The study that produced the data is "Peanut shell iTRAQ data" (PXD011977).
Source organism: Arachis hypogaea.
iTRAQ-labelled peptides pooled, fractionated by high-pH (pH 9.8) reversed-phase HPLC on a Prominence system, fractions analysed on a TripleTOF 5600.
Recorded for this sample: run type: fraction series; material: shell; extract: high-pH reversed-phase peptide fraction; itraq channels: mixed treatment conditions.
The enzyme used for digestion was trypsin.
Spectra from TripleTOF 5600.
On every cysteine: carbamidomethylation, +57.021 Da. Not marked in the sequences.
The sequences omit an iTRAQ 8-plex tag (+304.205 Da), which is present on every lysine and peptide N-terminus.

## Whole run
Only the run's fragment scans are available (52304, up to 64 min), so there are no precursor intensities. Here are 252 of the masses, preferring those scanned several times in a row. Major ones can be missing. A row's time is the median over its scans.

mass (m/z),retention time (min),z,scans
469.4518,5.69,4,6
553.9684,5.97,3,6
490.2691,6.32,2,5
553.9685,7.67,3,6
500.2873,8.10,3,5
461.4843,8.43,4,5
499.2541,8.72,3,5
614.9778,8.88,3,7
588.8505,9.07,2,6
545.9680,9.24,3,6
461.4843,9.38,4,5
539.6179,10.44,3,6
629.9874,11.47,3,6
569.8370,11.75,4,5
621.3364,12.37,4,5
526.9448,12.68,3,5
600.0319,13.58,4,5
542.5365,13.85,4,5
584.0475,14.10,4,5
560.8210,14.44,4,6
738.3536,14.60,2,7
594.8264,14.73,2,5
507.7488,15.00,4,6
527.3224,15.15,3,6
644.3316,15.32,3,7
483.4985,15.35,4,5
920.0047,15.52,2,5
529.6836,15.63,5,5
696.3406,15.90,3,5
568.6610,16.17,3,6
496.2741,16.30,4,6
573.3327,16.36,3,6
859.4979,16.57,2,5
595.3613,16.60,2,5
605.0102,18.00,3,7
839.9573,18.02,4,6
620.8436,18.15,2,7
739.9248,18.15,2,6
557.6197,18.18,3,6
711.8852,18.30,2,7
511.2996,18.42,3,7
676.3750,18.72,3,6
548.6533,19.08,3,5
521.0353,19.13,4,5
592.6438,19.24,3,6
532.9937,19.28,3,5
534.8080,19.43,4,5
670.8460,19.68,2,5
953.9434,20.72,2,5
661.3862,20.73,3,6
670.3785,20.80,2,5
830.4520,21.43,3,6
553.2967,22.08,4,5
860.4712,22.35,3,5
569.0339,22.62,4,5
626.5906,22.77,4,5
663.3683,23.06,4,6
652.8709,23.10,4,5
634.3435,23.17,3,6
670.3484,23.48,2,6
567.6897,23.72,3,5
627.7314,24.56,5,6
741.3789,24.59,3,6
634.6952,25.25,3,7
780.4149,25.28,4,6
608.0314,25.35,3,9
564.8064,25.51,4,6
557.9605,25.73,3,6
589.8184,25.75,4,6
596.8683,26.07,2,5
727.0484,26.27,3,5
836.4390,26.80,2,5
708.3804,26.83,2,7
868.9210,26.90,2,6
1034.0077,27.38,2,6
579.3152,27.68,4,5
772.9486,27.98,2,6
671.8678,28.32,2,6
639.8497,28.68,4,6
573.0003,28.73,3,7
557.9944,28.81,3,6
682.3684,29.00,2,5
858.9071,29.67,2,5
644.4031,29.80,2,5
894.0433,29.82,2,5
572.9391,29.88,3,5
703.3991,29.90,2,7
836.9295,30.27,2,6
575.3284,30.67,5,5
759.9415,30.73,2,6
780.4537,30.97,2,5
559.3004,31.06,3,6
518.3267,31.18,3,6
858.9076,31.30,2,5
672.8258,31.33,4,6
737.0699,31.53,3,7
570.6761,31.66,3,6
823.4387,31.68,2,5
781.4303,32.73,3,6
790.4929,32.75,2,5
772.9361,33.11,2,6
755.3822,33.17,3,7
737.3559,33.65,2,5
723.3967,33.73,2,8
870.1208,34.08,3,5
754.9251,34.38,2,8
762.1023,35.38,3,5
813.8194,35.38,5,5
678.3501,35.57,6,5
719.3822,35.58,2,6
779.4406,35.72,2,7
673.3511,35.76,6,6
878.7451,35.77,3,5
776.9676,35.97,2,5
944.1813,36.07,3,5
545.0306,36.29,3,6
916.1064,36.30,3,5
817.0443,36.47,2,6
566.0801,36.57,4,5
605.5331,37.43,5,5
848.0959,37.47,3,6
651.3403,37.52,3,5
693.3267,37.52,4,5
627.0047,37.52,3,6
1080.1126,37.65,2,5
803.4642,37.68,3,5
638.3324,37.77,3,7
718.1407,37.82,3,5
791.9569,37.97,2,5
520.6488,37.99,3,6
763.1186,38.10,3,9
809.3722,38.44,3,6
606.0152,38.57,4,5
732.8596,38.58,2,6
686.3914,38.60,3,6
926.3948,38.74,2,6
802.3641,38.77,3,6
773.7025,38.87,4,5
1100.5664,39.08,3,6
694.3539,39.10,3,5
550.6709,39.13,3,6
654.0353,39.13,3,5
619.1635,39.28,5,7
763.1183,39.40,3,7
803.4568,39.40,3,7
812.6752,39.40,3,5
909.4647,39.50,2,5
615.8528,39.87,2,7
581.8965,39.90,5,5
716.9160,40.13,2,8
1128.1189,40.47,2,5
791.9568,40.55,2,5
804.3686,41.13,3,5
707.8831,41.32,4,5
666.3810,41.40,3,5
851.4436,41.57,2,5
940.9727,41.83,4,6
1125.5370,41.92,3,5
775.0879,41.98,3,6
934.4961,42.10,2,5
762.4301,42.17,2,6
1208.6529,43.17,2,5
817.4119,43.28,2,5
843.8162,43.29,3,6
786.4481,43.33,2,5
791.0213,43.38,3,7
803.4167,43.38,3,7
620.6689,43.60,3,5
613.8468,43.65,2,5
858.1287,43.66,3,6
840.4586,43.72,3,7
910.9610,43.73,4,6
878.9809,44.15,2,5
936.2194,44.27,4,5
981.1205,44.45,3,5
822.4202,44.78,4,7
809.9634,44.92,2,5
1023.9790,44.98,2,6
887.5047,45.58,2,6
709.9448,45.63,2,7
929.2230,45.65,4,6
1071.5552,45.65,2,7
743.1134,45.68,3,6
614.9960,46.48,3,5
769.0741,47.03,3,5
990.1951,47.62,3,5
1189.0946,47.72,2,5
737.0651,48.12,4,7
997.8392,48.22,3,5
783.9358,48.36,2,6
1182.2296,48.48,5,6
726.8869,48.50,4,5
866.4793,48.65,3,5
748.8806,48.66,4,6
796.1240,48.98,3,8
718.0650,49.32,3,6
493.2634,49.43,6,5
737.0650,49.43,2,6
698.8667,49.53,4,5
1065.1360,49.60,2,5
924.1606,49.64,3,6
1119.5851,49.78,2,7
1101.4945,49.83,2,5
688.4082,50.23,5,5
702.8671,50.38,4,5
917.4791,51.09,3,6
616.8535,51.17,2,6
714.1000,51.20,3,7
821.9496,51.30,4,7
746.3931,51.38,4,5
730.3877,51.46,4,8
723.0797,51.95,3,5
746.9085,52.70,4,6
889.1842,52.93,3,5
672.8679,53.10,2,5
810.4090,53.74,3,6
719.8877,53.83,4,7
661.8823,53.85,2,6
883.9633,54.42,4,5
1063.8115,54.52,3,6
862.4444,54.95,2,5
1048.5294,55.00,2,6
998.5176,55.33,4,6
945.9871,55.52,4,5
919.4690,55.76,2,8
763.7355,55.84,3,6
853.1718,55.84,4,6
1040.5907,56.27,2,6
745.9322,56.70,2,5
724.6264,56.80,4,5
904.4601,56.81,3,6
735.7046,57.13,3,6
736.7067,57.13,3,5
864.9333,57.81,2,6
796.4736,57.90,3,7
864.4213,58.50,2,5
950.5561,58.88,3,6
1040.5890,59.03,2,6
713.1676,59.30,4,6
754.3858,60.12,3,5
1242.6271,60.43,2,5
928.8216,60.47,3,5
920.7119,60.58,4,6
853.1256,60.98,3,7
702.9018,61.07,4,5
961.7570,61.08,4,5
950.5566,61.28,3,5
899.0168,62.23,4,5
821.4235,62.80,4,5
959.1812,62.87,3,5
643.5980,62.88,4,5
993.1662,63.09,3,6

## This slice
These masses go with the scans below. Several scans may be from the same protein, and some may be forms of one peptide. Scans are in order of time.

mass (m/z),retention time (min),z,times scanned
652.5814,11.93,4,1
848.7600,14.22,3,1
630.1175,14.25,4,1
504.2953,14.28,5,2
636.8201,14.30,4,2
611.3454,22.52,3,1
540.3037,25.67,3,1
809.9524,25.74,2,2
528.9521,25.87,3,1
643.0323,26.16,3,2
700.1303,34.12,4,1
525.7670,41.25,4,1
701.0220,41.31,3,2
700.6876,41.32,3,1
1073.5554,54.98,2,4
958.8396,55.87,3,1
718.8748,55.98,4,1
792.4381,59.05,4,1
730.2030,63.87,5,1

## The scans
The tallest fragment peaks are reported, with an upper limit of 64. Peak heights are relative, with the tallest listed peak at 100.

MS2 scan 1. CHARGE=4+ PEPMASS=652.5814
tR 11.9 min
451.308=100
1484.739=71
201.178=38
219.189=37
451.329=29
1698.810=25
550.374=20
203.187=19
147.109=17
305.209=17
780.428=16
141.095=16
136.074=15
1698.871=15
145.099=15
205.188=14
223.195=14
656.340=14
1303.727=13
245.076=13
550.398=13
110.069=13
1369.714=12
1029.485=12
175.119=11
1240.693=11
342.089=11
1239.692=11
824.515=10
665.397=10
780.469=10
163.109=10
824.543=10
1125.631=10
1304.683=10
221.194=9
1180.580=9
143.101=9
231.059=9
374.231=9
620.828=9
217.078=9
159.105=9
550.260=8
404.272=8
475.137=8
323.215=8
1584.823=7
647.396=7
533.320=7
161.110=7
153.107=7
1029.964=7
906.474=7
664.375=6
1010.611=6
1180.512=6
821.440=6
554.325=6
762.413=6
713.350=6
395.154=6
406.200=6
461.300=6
Ion assignments:
451.308	y1
550.374	y2
665.397	y3
780.428	y4
824.543	b2
1010.611	b3
1125.631	b4
1240.693	b5
620.828	b5(2+)
1369.714	b6
1484.739	b7
1698.871	b9
1029.485	b12(2+)
647.396	y3-H2O
762.413	y4-H2O
554.325	b4-H2O(2+)
305.209	intact tag
Assignment: SKWDDEDVDEN[+0.9840]DVK, probability 90%
Source protein: Eukaryotic translation initiation factor 3 subunit J (Ahy_A05g023596, A0A445D401)

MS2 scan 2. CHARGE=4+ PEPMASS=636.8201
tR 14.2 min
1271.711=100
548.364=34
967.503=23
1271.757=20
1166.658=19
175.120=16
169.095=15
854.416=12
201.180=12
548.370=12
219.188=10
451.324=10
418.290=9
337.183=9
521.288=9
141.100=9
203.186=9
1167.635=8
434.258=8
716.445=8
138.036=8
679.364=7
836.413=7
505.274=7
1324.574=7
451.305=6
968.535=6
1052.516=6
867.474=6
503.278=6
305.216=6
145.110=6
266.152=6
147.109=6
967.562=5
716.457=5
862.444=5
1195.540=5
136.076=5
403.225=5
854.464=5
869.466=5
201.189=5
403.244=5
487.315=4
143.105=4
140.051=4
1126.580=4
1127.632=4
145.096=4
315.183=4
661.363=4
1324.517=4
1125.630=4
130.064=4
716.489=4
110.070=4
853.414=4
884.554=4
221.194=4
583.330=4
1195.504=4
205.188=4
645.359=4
Ion assignments:
451.324	y1
548.370	y2
716.457	y4
884.554	y6
434.258	b1
521.288	b2
836.413	b4
1195.504	b7
1324.574	b8
503.278	b2-H2O
679.364	a3
Assignment: ESWEDEDEPAPAPAPAPK, probability 90%
Source protein: Eukaryotic translation initiation factor 3 subunit J (Ahy_A05g023596, A0A445D401)

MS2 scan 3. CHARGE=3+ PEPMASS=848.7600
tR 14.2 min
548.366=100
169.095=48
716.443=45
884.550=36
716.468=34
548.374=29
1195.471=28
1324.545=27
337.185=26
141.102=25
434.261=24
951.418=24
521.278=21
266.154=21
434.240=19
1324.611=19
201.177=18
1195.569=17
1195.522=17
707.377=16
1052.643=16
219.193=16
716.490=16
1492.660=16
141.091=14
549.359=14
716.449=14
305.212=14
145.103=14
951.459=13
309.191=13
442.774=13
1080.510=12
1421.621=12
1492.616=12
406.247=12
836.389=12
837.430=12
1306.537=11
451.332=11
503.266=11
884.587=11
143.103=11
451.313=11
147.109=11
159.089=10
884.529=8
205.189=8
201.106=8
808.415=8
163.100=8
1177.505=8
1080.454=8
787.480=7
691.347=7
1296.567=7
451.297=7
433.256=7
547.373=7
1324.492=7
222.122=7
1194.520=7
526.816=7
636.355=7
Same neutral mass as scan 2, at another charge and at about the same time. The peaks in common include that scan's b1, b2, b7, b8, y1, y2, y4 and y6.
Ion assignments:
451.313	y1
548.374	y2
716.468	y4
884.550	y6
442.774	y6(2+)
1052.643	y8
526.816	y8(2+)
434.261	b1
521.278	b2
707.377	b3
951.418	b5
1195.522	b7
1324.545	b8
1421.621	b9
1492.660	b10
1177.505	b7-H2O
1306.537	b8-H2O
337.185	int. PAPA
434.240	int. PAPAP
305.212	intact tag
Assignment: ESWEDEDEPAPAPAPAPK, probability 99%
Source protein: Eukaryotic translation initiation factor 3 subunit J (Ahy_A05g023596, A0A445D401)

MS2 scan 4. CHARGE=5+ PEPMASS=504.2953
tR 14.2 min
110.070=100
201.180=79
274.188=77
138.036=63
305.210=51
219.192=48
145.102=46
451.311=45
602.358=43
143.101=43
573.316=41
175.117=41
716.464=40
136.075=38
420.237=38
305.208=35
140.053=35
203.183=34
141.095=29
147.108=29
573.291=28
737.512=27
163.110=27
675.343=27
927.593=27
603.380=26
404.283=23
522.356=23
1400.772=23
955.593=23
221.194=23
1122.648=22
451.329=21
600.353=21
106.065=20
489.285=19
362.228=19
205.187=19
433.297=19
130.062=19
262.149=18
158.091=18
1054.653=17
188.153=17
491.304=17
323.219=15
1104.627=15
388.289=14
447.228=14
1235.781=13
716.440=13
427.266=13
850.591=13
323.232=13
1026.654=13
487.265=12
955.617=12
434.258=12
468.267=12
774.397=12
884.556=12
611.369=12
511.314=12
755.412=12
Ion assignments:
175.117	y1
274.188	y2
573.291	y5
404.283	b1
884.556	b6
955.593	b7
1054.653	b8
611.369	b12(3+)
1122.648	b16(2+)
158.091	y1-NH3
927.593	a7
305.210	intact tag
Assignment: VIRPGGAVETDKLPSDVR, probability 90%
Source protein: Iron-sulfur cluster biosynthesis family protein (Ahy_B02g060586, A0A445AIU5)

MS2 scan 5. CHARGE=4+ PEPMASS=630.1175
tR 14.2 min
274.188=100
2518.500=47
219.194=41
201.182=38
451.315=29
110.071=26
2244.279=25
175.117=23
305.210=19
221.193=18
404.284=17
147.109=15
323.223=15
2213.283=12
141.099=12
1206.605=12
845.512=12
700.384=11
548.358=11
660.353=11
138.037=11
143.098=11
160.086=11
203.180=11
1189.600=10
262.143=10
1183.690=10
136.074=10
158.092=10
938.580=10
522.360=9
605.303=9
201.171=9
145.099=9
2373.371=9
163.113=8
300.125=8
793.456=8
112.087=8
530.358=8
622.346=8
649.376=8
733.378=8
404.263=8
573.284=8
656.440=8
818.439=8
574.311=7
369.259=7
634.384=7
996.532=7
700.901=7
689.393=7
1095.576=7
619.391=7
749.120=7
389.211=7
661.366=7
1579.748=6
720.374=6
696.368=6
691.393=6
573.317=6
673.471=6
The same neutral mass as scan 4, in a different charge state and at about the same time. Shared peaks include that scan's b1, y1 and y2.
Ion assignments:
175.117	y1
274.188	y2
389.211	y3
404.284	b1
673.471	b3
1183.690	b9
700.384	b11(2+)
2244.279	b16
158.092	y1-NH3
656.440	b3-NH3
938.580	b7-NH3
691.393	b11-H2O(2+)
649.376	int. TDK
112.087	immonium R-NH3
305.210	intact tag
Assignment: VIRPGGAVETDKLPSDVR, probability 90%
Source protein: Iron-sulfur cluster biosynthesis family protein (Ahy_B02g060586, A0A445AIU5)

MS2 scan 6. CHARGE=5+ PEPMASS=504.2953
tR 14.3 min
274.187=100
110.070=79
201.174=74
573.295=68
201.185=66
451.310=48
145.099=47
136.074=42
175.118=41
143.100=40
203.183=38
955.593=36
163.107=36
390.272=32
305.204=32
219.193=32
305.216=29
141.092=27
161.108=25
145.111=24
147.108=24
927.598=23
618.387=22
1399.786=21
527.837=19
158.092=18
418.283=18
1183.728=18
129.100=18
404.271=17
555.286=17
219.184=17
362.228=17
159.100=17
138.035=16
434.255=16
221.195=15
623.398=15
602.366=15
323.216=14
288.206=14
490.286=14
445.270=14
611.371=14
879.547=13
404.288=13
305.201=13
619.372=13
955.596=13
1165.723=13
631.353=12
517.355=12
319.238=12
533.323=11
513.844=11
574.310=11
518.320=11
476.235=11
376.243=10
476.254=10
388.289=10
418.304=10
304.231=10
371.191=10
The same precursor as scan 4 and at about the same time. Recurring here: that scan's b1, b7, b12(3+), y1, y2 and y5.
Ion assignments:
175.118	y1
274.187	y2
476.254	y4
573.295	y5
404.288	b1
517.355	b2
955.596	b7
527.837	b8(2+)
1183.728	b9
1399.786	b11
611.371	b12(3+)
158.092	y1-NH3
555.286	y5-H2O
1165.723	b9-H2O
927.598	a7
Assignment: VIRPGGAVETDKLPSDVR, probability 99%
Source protein: Iron-sulfur cluster biosynthesis family protein (Ahy_B02g060586, A0A445AIU5)

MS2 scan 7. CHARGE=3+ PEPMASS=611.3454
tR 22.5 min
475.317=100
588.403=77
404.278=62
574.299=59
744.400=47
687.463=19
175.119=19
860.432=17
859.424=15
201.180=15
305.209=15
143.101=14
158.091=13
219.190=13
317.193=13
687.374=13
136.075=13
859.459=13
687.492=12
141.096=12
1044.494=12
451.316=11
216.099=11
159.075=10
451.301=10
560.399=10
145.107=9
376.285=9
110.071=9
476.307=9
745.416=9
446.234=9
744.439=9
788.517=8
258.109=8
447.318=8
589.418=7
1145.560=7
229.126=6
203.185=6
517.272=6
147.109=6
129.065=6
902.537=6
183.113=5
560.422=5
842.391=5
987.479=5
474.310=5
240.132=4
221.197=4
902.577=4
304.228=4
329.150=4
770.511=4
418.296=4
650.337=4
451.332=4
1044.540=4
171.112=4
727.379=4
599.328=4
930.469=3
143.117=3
Ion assignments:
175.119	y1
859.459	y9
1044.540	y12
404.278	b1
475.317	b2
588.403	b3
687.463	b4
788.517	b5
902.577	b7
158.091	y1-NH3
229.126	y4-NH3(2+)
770.511	b5-H2O
376.285	a1
447.318	a2
560.399	a3
129.065	int. GA
143.117	int. GI-CO
159.075	int. TG
171.112	int. GI
216.099	int. TGG
258.109	int. GAE
Assignment: VAIVTGGASGIGAEAVR, probability 90%
Source protein: Short-chain dehydrogenase reductase 3b (Ahy_B06g080759, A0A444YIY0)

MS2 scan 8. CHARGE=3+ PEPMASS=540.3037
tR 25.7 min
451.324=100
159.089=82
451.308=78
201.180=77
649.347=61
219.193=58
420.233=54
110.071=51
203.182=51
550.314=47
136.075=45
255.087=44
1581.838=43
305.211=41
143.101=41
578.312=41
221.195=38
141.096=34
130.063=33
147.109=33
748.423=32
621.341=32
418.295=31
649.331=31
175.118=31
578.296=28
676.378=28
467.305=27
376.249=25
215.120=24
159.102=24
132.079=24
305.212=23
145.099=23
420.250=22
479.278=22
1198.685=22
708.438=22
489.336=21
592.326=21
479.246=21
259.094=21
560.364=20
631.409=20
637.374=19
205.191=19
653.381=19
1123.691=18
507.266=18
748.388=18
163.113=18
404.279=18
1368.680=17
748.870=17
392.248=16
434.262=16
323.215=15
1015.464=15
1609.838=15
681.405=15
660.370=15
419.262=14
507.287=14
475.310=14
Ion assignments:
175.118	y1
660.370	y6
376.249	b1
489.336	b2
560.364	b3
631.409	b4
1198.685	b10-H2O
305.212	intact tag
Assignment: ALAAVNDISGVER, probability 90%
Source protein: Pentatricopeptide repeat-containing protein (Ahy_A03g011138, A0A445DPR9)

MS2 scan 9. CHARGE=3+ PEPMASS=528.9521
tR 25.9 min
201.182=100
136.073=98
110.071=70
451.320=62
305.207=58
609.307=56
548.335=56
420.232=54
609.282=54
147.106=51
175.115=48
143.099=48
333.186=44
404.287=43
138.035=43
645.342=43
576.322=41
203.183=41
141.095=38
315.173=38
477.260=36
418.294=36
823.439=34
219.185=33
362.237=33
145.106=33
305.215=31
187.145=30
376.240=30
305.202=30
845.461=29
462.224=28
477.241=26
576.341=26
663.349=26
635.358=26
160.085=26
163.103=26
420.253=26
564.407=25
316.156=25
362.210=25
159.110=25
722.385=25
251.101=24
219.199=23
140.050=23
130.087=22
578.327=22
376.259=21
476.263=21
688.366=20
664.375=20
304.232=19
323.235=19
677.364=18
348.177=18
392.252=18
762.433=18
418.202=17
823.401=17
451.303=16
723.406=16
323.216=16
Ion assignments:
333.186	y3
462.224	y4
609.307	y5
722.385	y6
823.439	y7
420.232	b1
477.260	b2
576.322	b3
663.349	b4
762.433	b5
315.173	y3-H2O
316.156	y3-NH3
645.342	b4-H2O
845.461	b6-H2O
392.252	a1
548.335	a3
Assignment: N[+0.9840]GVSVTLFESAR, probability 99%
Source protein: Amine oxidase domain-containing protein (Ahy_A07g036898, A0A445CHA8)

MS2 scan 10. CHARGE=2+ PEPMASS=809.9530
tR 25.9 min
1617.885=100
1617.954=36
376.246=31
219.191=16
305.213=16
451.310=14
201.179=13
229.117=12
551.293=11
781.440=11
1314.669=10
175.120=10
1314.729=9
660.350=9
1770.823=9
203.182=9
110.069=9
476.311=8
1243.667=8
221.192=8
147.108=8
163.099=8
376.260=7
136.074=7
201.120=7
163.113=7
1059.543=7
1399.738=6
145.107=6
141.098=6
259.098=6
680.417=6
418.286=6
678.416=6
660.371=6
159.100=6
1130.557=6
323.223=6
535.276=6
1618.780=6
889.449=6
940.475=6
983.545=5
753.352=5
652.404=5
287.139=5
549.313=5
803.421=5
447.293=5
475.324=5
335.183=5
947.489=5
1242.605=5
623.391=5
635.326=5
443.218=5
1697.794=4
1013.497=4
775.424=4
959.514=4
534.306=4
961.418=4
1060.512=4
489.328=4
The same neutral mass as scan 8, at another charge and at about the same time. The peaks in common include that scan's b1, b2, y1 and y6.
Ion assignments:
175.120	y1
660.371	y6
889.449	y8
1059.543	y10
1243.667	y12
376.246	b1
489.328	b2
287.139	y2-NH3
443.218	y4-NH3
305.213	intact tag
Assignment: ALAAVNDISGVER, probability 90%
Source protein: Pentatricopeptide repeat-containing protein (Ahy_A03g011138, A0A445DPR9)

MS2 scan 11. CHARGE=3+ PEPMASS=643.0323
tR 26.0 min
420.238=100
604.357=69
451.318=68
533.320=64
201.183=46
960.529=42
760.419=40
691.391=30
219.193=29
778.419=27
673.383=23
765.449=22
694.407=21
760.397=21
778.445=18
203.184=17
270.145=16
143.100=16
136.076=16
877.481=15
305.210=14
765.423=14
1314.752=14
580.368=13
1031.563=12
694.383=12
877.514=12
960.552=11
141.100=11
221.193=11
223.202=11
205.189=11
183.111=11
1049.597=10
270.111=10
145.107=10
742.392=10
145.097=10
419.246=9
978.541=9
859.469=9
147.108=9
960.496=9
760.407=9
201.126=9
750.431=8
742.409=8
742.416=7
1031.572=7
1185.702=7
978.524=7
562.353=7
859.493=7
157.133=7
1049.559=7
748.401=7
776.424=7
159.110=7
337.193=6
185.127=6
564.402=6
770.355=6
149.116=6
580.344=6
Ion assignments:
451.318	y1
580.368	y2
694.407	y3
765.449	y4
420.238	b1
533.320	b2
604.357	b3
691.391	b4
778.419	b5
877.481	b6
978.541	b7
1049.559	b8
562.353	y2-H2O
748.401	y4-NH3
673.383	b4-H2O
760.419	b5-H2O
859.493	b6-H2O
960.529	b7-H2O
1031.572	b8-H2O
750.431	a5
157.133	int. IA-CO
185.127	int. IA
305.210	intact tag
Assignment: DIASSVTAIANEK, probability 99%
Source protein: Eukaryotic translation initiation factor 3 subunit J (Ahy_A05g023596, A0A445D401)

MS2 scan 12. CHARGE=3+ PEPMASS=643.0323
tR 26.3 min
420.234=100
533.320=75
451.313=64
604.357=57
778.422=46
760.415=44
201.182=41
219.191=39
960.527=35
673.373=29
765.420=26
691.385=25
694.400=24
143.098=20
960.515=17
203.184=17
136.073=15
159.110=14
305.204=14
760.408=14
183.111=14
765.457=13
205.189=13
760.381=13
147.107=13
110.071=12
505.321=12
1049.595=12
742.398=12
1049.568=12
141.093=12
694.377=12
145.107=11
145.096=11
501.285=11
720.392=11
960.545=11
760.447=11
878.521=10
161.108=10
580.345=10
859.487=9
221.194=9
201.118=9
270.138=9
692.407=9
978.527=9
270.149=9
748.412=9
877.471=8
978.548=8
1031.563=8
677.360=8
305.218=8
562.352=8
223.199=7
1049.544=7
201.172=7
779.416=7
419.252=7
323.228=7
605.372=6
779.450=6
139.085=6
The same precursor as scan 11 and at about the same time. The peaks in common include that scan's b3, b4, b5, b6, b7, b8, y1 and y3.
Ion assignments:
451.313	y1
694.400	y3
878.521	y5
420.234	b1
533.320	b2
604.357	b3
691.385	b4
778.422	b5
877.471	b6
978.548	b7
1049.568	b8
562.352	y2-H2O
677.360	y3-NH3
748.412	y4-NH3
673.373	b4-H2O
760.415	b5-H2O
859.487	b6-H2O
960.527	b7-H2O
1031.563	b8-H2O
505.321	a2
Assignment: DIASSVTAIANEK, probability 99%
Source protein: Eukaryotic translation initiation factor 3 subunit J (Ahy_A05g023596, A0A445D401)

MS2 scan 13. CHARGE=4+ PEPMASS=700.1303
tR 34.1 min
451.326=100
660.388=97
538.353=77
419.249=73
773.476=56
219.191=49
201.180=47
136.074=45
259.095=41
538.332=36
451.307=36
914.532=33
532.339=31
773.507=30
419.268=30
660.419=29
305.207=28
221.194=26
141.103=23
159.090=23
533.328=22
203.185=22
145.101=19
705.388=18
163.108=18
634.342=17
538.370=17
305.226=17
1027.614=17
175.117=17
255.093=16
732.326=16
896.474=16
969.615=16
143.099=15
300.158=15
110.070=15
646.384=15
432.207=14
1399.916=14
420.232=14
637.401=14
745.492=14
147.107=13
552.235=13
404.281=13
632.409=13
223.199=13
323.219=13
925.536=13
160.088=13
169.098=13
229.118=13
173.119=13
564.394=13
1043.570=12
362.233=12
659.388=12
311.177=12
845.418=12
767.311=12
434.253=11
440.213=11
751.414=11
Ion assignments:
451.326	y1
538.353	y2
914.532	y5
1027.614	y6
419.249	b1
532.339	b2
660.388	b3
773.476	b4
969.615	b6
632.409	a3
745.492	a4
440.213	int. PVNE
136.074	immonium Y
Assignment: NLQLPVNEEESNVLYNVSK, probability 99%
Source protein: PPM-type phosphatase domain-containing protein (Ahy_B10g101279, A0A444WZ94)

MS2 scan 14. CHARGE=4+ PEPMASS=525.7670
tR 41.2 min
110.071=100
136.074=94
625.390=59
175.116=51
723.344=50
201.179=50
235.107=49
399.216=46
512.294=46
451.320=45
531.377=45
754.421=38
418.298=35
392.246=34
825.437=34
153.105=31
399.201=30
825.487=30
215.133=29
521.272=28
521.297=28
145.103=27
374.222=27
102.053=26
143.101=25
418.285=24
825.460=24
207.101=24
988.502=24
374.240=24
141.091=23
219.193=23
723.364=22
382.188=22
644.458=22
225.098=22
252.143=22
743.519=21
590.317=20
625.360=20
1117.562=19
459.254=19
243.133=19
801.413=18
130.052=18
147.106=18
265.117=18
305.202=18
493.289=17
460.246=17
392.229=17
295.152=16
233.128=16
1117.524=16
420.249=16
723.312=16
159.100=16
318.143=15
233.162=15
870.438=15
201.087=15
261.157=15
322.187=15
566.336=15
Ion assignments:
175.116	y1
399.216	y3
512.294	y4
625.390	y5
754.421	y6
252.143	y6(3+)
825.460	y7
988.502	y8
1117.562	y9
392.246	b1
521.297	b2
723.344	b4
295.152	y2-NH3
382.188	y3-NH3
590.317	b3-H2O
493.289	a2
521.272	precursor-H2O(4+)
201.087	int. AE
225.098	int. SH
235.107	int. YA
243.133	int. LE
110.071	immonium H
136.074	immonium Y
Assignment: SESDFLEYAELISHR, probability 99%
Source protein: Eukaryotic translation initiation factor 3 subunit J (Ahy_A05g023596, A0A445D401)

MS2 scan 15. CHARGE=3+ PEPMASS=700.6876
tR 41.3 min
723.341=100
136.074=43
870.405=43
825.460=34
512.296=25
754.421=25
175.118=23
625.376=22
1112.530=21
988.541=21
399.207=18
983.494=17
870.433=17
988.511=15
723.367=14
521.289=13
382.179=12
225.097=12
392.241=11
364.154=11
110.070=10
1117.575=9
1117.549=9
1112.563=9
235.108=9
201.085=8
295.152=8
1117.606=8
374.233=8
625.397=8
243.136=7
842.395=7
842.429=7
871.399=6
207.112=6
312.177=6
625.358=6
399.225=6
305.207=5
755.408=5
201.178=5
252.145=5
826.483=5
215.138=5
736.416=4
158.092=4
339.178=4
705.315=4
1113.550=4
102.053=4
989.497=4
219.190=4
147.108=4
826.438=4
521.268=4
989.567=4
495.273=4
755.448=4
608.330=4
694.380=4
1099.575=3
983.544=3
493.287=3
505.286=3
The same neutral mass as scan 14, in a different charge state and at about the same time. The peaks in common include that scan's y1, y3, y4, y5, y6, y7, y8 and y9.
Ion assignments:
175.118	y1
312.177	y2
399.207	y3
512.296	y4
625.376	y5
754.421	y6
825.460	y7
988.511	y8
1117.575	y9
392.241	b1
521.289	b2
608.330	b3
723.341	b4
870.405	b5
983.494	b6
1112.530	b7
158.092	y1-NH3
295.152	y2-NH3
382.179	y3-NH3
495.273	y4-NH3
736.416	y6-H2O
1099.575	y9-H2O
493.287	a2
201.085	int. AE
207.112	int. YA-CO
225.097	int. SH
235.108	int. YA
102.053	immonium E
110.070	immonium H
136.074	immonium Y
Assignment: SESDFLEYAELISHR, probability 99%
Source protein: Eukaryotic translation initiation factor 3 subunit J (Ahy_A05g023596, A0A445D401)

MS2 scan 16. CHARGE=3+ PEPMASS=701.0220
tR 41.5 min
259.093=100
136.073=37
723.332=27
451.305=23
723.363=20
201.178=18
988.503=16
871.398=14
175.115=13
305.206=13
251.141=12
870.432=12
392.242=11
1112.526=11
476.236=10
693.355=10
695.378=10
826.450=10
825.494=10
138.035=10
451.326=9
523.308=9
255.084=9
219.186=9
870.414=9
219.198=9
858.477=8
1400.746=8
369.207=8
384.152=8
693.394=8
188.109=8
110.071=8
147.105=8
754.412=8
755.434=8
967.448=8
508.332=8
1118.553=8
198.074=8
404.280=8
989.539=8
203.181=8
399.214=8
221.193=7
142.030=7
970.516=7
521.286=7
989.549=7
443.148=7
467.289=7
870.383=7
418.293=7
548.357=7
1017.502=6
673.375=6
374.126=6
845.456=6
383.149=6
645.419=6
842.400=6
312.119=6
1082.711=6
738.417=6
Ion assignments:
175.115	y1
399.214	y3
754.412	y6
988.503	y8
392.242	b1
521.286	b2
723.332	b4
870.414	b5
1112.526	b7
369.207	y6-NH3(2+)
970.516	y8-H2O
110.071	immonium H
136.073	immonium Y
Assignment: SESDFLEYAELISHR via the M+1 peak, probability 99%
Source protein: Eukaryotic translation initiation factor 3 subunit J (Ahy_A05g023596, A0A445D401)

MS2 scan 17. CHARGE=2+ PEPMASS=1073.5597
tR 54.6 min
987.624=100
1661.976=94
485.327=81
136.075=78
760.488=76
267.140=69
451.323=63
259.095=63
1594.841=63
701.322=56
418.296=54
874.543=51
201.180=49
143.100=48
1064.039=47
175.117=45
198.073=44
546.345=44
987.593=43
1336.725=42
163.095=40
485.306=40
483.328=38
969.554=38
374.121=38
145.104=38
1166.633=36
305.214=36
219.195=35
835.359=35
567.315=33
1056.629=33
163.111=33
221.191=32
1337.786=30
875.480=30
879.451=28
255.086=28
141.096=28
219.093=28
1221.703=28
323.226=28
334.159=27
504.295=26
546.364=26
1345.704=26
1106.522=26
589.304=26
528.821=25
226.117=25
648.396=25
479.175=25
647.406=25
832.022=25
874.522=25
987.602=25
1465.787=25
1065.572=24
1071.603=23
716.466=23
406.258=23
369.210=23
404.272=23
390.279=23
Ion assignments:
219.093	y2
418.296	b1
546.364	b2
647.406	b3
760.488	b4
874.522	b5
987.624	b6
1221.703	b8
1336.725	b9
1465.787	b10
1594.841	b11
1056.629	b7-H2O
374.121	int. DEE
479.175	int. SFDE
136.075	immonium Y
305.214	intact tag
Assignment: LQTLNLSFDEEYVAAE, probability 90%
Source protein: Uncharacterized protein (Ahy_B05g075981, A0A444Z2E0)

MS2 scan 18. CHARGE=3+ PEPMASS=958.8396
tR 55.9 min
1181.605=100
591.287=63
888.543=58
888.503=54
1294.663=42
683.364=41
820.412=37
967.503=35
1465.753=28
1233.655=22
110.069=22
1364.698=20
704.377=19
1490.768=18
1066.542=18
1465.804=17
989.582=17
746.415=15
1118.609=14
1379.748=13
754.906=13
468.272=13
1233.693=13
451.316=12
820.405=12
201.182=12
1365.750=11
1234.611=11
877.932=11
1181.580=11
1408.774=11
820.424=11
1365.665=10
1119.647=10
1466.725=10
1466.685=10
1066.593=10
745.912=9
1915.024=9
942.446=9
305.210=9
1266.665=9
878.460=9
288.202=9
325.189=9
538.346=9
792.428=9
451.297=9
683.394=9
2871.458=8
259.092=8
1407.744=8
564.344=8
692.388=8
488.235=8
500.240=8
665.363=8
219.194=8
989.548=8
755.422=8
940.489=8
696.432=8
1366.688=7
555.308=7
Ion assignments:
288.202	y2
564.344	y4
888.543	y7
989.582	y8
1118.609	y9
1233.655	y10
1364.698	y11
1465.753	y12
468.272	b1
555.308	b2
683.364	b3
820.424	b4
967.503	b5
1066.542	b6
1181.580	b7
591.287	b7(2+)
1294.663	b8
1407.744	b9
704.377	b9(2+)
754.906	b10(2+)
877.932	b12(2+)
942.446	b13(2+)
665.363	b3-H2O
1490.768	b10-H2O
745.912	b10-H2O(2+)
792.428	a4
1266.665	a8
1379.748	a9
110.069	immonium H
305.210	intact tag
746.415	b10-H2O(2+) M+1
Assignment: YSQHFVDLLTMDETPVQYLLR via the M+2 peak, probability 99%
Source protein: ABC transporter domain-containing protein (Ahy_B01g054655, A0A445AU38)

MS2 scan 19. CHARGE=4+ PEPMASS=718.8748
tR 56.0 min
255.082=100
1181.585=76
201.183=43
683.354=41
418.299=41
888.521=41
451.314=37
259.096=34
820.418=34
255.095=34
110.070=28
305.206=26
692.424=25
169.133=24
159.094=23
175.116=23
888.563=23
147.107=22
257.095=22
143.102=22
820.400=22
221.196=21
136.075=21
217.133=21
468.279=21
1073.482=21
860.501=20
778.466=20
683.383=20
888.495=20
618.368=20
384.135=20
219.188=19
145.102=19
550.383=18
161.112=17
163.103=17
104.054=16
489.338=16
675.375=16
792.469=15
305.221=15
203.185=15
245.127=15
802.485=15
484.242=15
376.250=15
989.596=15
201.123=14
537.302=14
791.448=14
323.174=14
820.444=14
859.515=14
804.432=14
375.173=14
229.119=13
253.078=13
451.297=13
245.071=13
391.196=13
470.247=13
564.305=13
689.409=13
Ion assignments:
175.116	y1
888.521	y7
989.596	y8
468.279	b1
683.354	b3
820.418	b4
484.242	b5(2+)
1181.585	b7
675.375	y5-NH3
537.302	b2-H2O
391.196	int. VQY
104.054	immonium M
110.070	immonium H
136.075	immonium Y
Assignment: YSQHFVDLLTMDETPVQYLLR, probability 90%
Source protein: ABC transporter domain-containing protein (Ahy_B01g054655, A0A445AU38)

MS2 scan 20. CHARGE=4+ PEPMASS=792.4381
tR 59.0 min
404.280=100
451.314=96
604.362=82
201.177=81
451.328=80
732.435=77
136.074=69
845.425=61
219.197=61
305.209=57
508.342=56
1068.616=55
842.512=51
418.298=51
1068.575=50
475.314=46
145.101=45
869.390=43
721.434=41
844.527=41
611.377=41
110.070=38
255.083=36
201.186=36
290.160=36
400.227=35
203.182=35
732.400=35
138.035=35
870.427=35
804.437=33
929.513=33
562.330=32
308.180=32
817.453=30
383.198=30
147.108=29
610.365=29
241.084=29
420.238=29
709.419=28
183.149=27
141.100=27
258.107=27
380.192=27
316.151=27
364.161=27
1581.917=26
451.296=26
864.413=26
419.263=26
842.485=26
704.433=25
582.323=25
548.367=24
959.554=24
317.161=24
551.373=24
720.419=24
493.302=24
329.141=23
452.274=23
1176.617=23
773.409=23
Ion assignments:
451.314	y1
842.512	y4
1068.616	y6
404.280	b1
475.314	b2
604.362	b3
110.070	immonium H
Assignment: VAEQLLQEFQSTGIHIPEPFFK, probability 90%
Source protein: Amine oxidase domain-containing protein (Ahy_A07g036898, A0A445CHA8)

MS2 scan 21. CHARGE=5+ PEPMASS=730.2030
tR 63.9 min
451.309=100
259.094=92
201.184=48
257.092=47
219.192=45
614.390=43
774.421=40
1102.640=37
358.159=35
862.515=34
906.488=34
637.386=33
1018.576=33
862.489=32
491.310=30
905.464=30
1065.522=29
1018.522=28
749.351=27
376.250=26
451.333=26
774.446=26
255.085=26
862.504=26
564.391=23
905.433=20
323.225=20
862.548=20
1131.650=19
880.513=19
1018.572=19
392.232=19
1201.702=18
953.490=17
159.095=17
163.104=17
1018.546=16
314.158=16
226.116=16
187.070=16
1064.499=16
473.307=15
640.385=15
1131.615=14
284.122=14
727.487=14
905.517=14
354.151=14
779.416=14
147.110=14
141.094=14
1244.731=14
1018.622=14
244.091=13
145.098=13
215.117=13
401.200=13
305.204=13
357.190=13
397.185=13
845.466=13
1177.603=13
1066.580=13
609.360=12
Ion assignments:
451.309	y1
637.386	y2
862.504	y4
491.310	b2
774.421	b5
905.464	b6
1018.546	b7
1131.650	b8
1244.731	b9
845.466	y4-NH3
473.307	b2-H2O
Assignment: SVPADMLILAGNAIVNEAILTGESTPQWK, probability 90%
Source protein: Manganese-transporting ATPase PDR2 (Ahy_A08g041056, A0A445C1J5)

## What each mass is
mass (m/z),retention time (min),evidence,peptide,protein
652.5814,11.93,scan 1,SKWDDEDVDEN[+0.9840]DVK,Eukaryotic translation initiation factor 3 subunit J (A0A445D401)
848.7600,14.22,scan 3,ESWEDEDEPAPAPAPAPK,Eukaryotic translation initiation factor 3 subunit J (A0A445D401)
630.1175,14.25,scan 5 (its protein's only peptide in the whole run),VIRPGGAVETDKLPSDVR,Iron-sulfur cluster biosynthesis family protein (A0A445AIU5) (rests on one peptide)
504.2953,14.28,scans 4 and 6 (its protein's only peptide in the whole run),VIRPGGAVETDKLPSDVR,Iron-sulfur cluster biosynthesis family protein (A0A445AIU5) (rests on one peptide)
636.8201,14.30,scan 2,ESWEDEDEPAPAPAPAPK,Eukaryotic translation initiation factor 3 subunit J (A0A445D401)
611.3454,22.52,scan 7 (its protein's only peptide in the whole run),VAIVTGGASGIGAEAVR,Short-chain dehydrogenase reductase 3b (A0A444YIY0) (rests on one peptide)
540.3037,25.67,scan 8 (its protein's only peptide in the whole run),ALAAVNDISGVER,Pentatricopeptide repeat-containing protein (A0A445DPR9) (rests on one peptide)
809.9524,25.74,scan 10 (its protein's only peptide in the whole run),ALAAVNDISGVER,Pentatricopeptide repeat-containing protein (A0A445DPR9) (rests on one peptide)
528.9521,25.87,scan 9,N[+0.9840]GVSVTLFESAR,Amine oxidase domain-containing protein (A0A445CHA8)
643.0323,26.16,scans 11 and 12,DIASSVTAIANEK,Eukaryotic translation initiation factor 3 subunit J (A0A445D401)
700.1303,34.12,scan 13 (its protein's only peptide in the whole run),NLQLPVNEEESNVLYNVSK,PPM-type phosphatase domain-containing protein (A0A444WZ94) (rests on one peptide)
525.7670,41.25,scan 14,SESDFLEYAELISHR,Eukaryotic translation initiation factor 3 subunit J (A0A445D401)
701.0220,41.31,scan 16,SESDFLEYAELISHR via the M+1 peak,Eukaryotic translation initiation factor 3 subunit J (A0A445D401)
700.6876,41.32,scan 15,SESDFLEYAELISHR,Eukaryotic translation initiation factor 3 subunit J (A0A445D401)
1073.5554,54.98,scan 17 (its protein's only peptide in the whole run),LQTLNLSFDEEYVAAE,Uncharacterized protein (A0A444Z2E0) (rests on one peptide)
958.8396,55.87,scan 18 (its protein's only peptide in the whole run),YSQHFVDLLTMDETPVQYLLR via the M+2 peak,ABC transporter domain-containing protein (A0A445AU38) (rests on one peptide)
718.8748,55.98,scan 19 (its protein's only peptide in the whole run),YSQHFVDLLTMDETPVQYLLR,ABC transporter domain-containing protein (A0A445AU38) (rests on one peptide)
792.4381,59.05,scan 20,VAEQLLQEFQSTGIHIPEPFFK,Amine oxidase domain-containing protein (A0A445CHA8)
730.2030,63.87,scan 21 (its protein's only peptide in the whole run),SVPADMLILAGNAIVNEAILTGESTPQWK,Manganese-transporting ATPase PDR2 (A0A445C1J5) (rests on one peptide)

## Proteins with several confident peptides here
- Scans 1, 2, 3, 11, 12, 14, 15 and 16: 4 peptides of Eukaryotic translation initiation factor 3 subunit J (Ahy_A05g023596, A0A445D401). These scans cover residues 22-53, 123-137 and 169-181 of its 225 residues.
- Scans 9 and 20: 2 peptides of Amine oxidase domain-containing protein (Ahy_A07g036898, A0A445CHA8). These scans cover residues 27-38 and 341-362 of its 423 residues.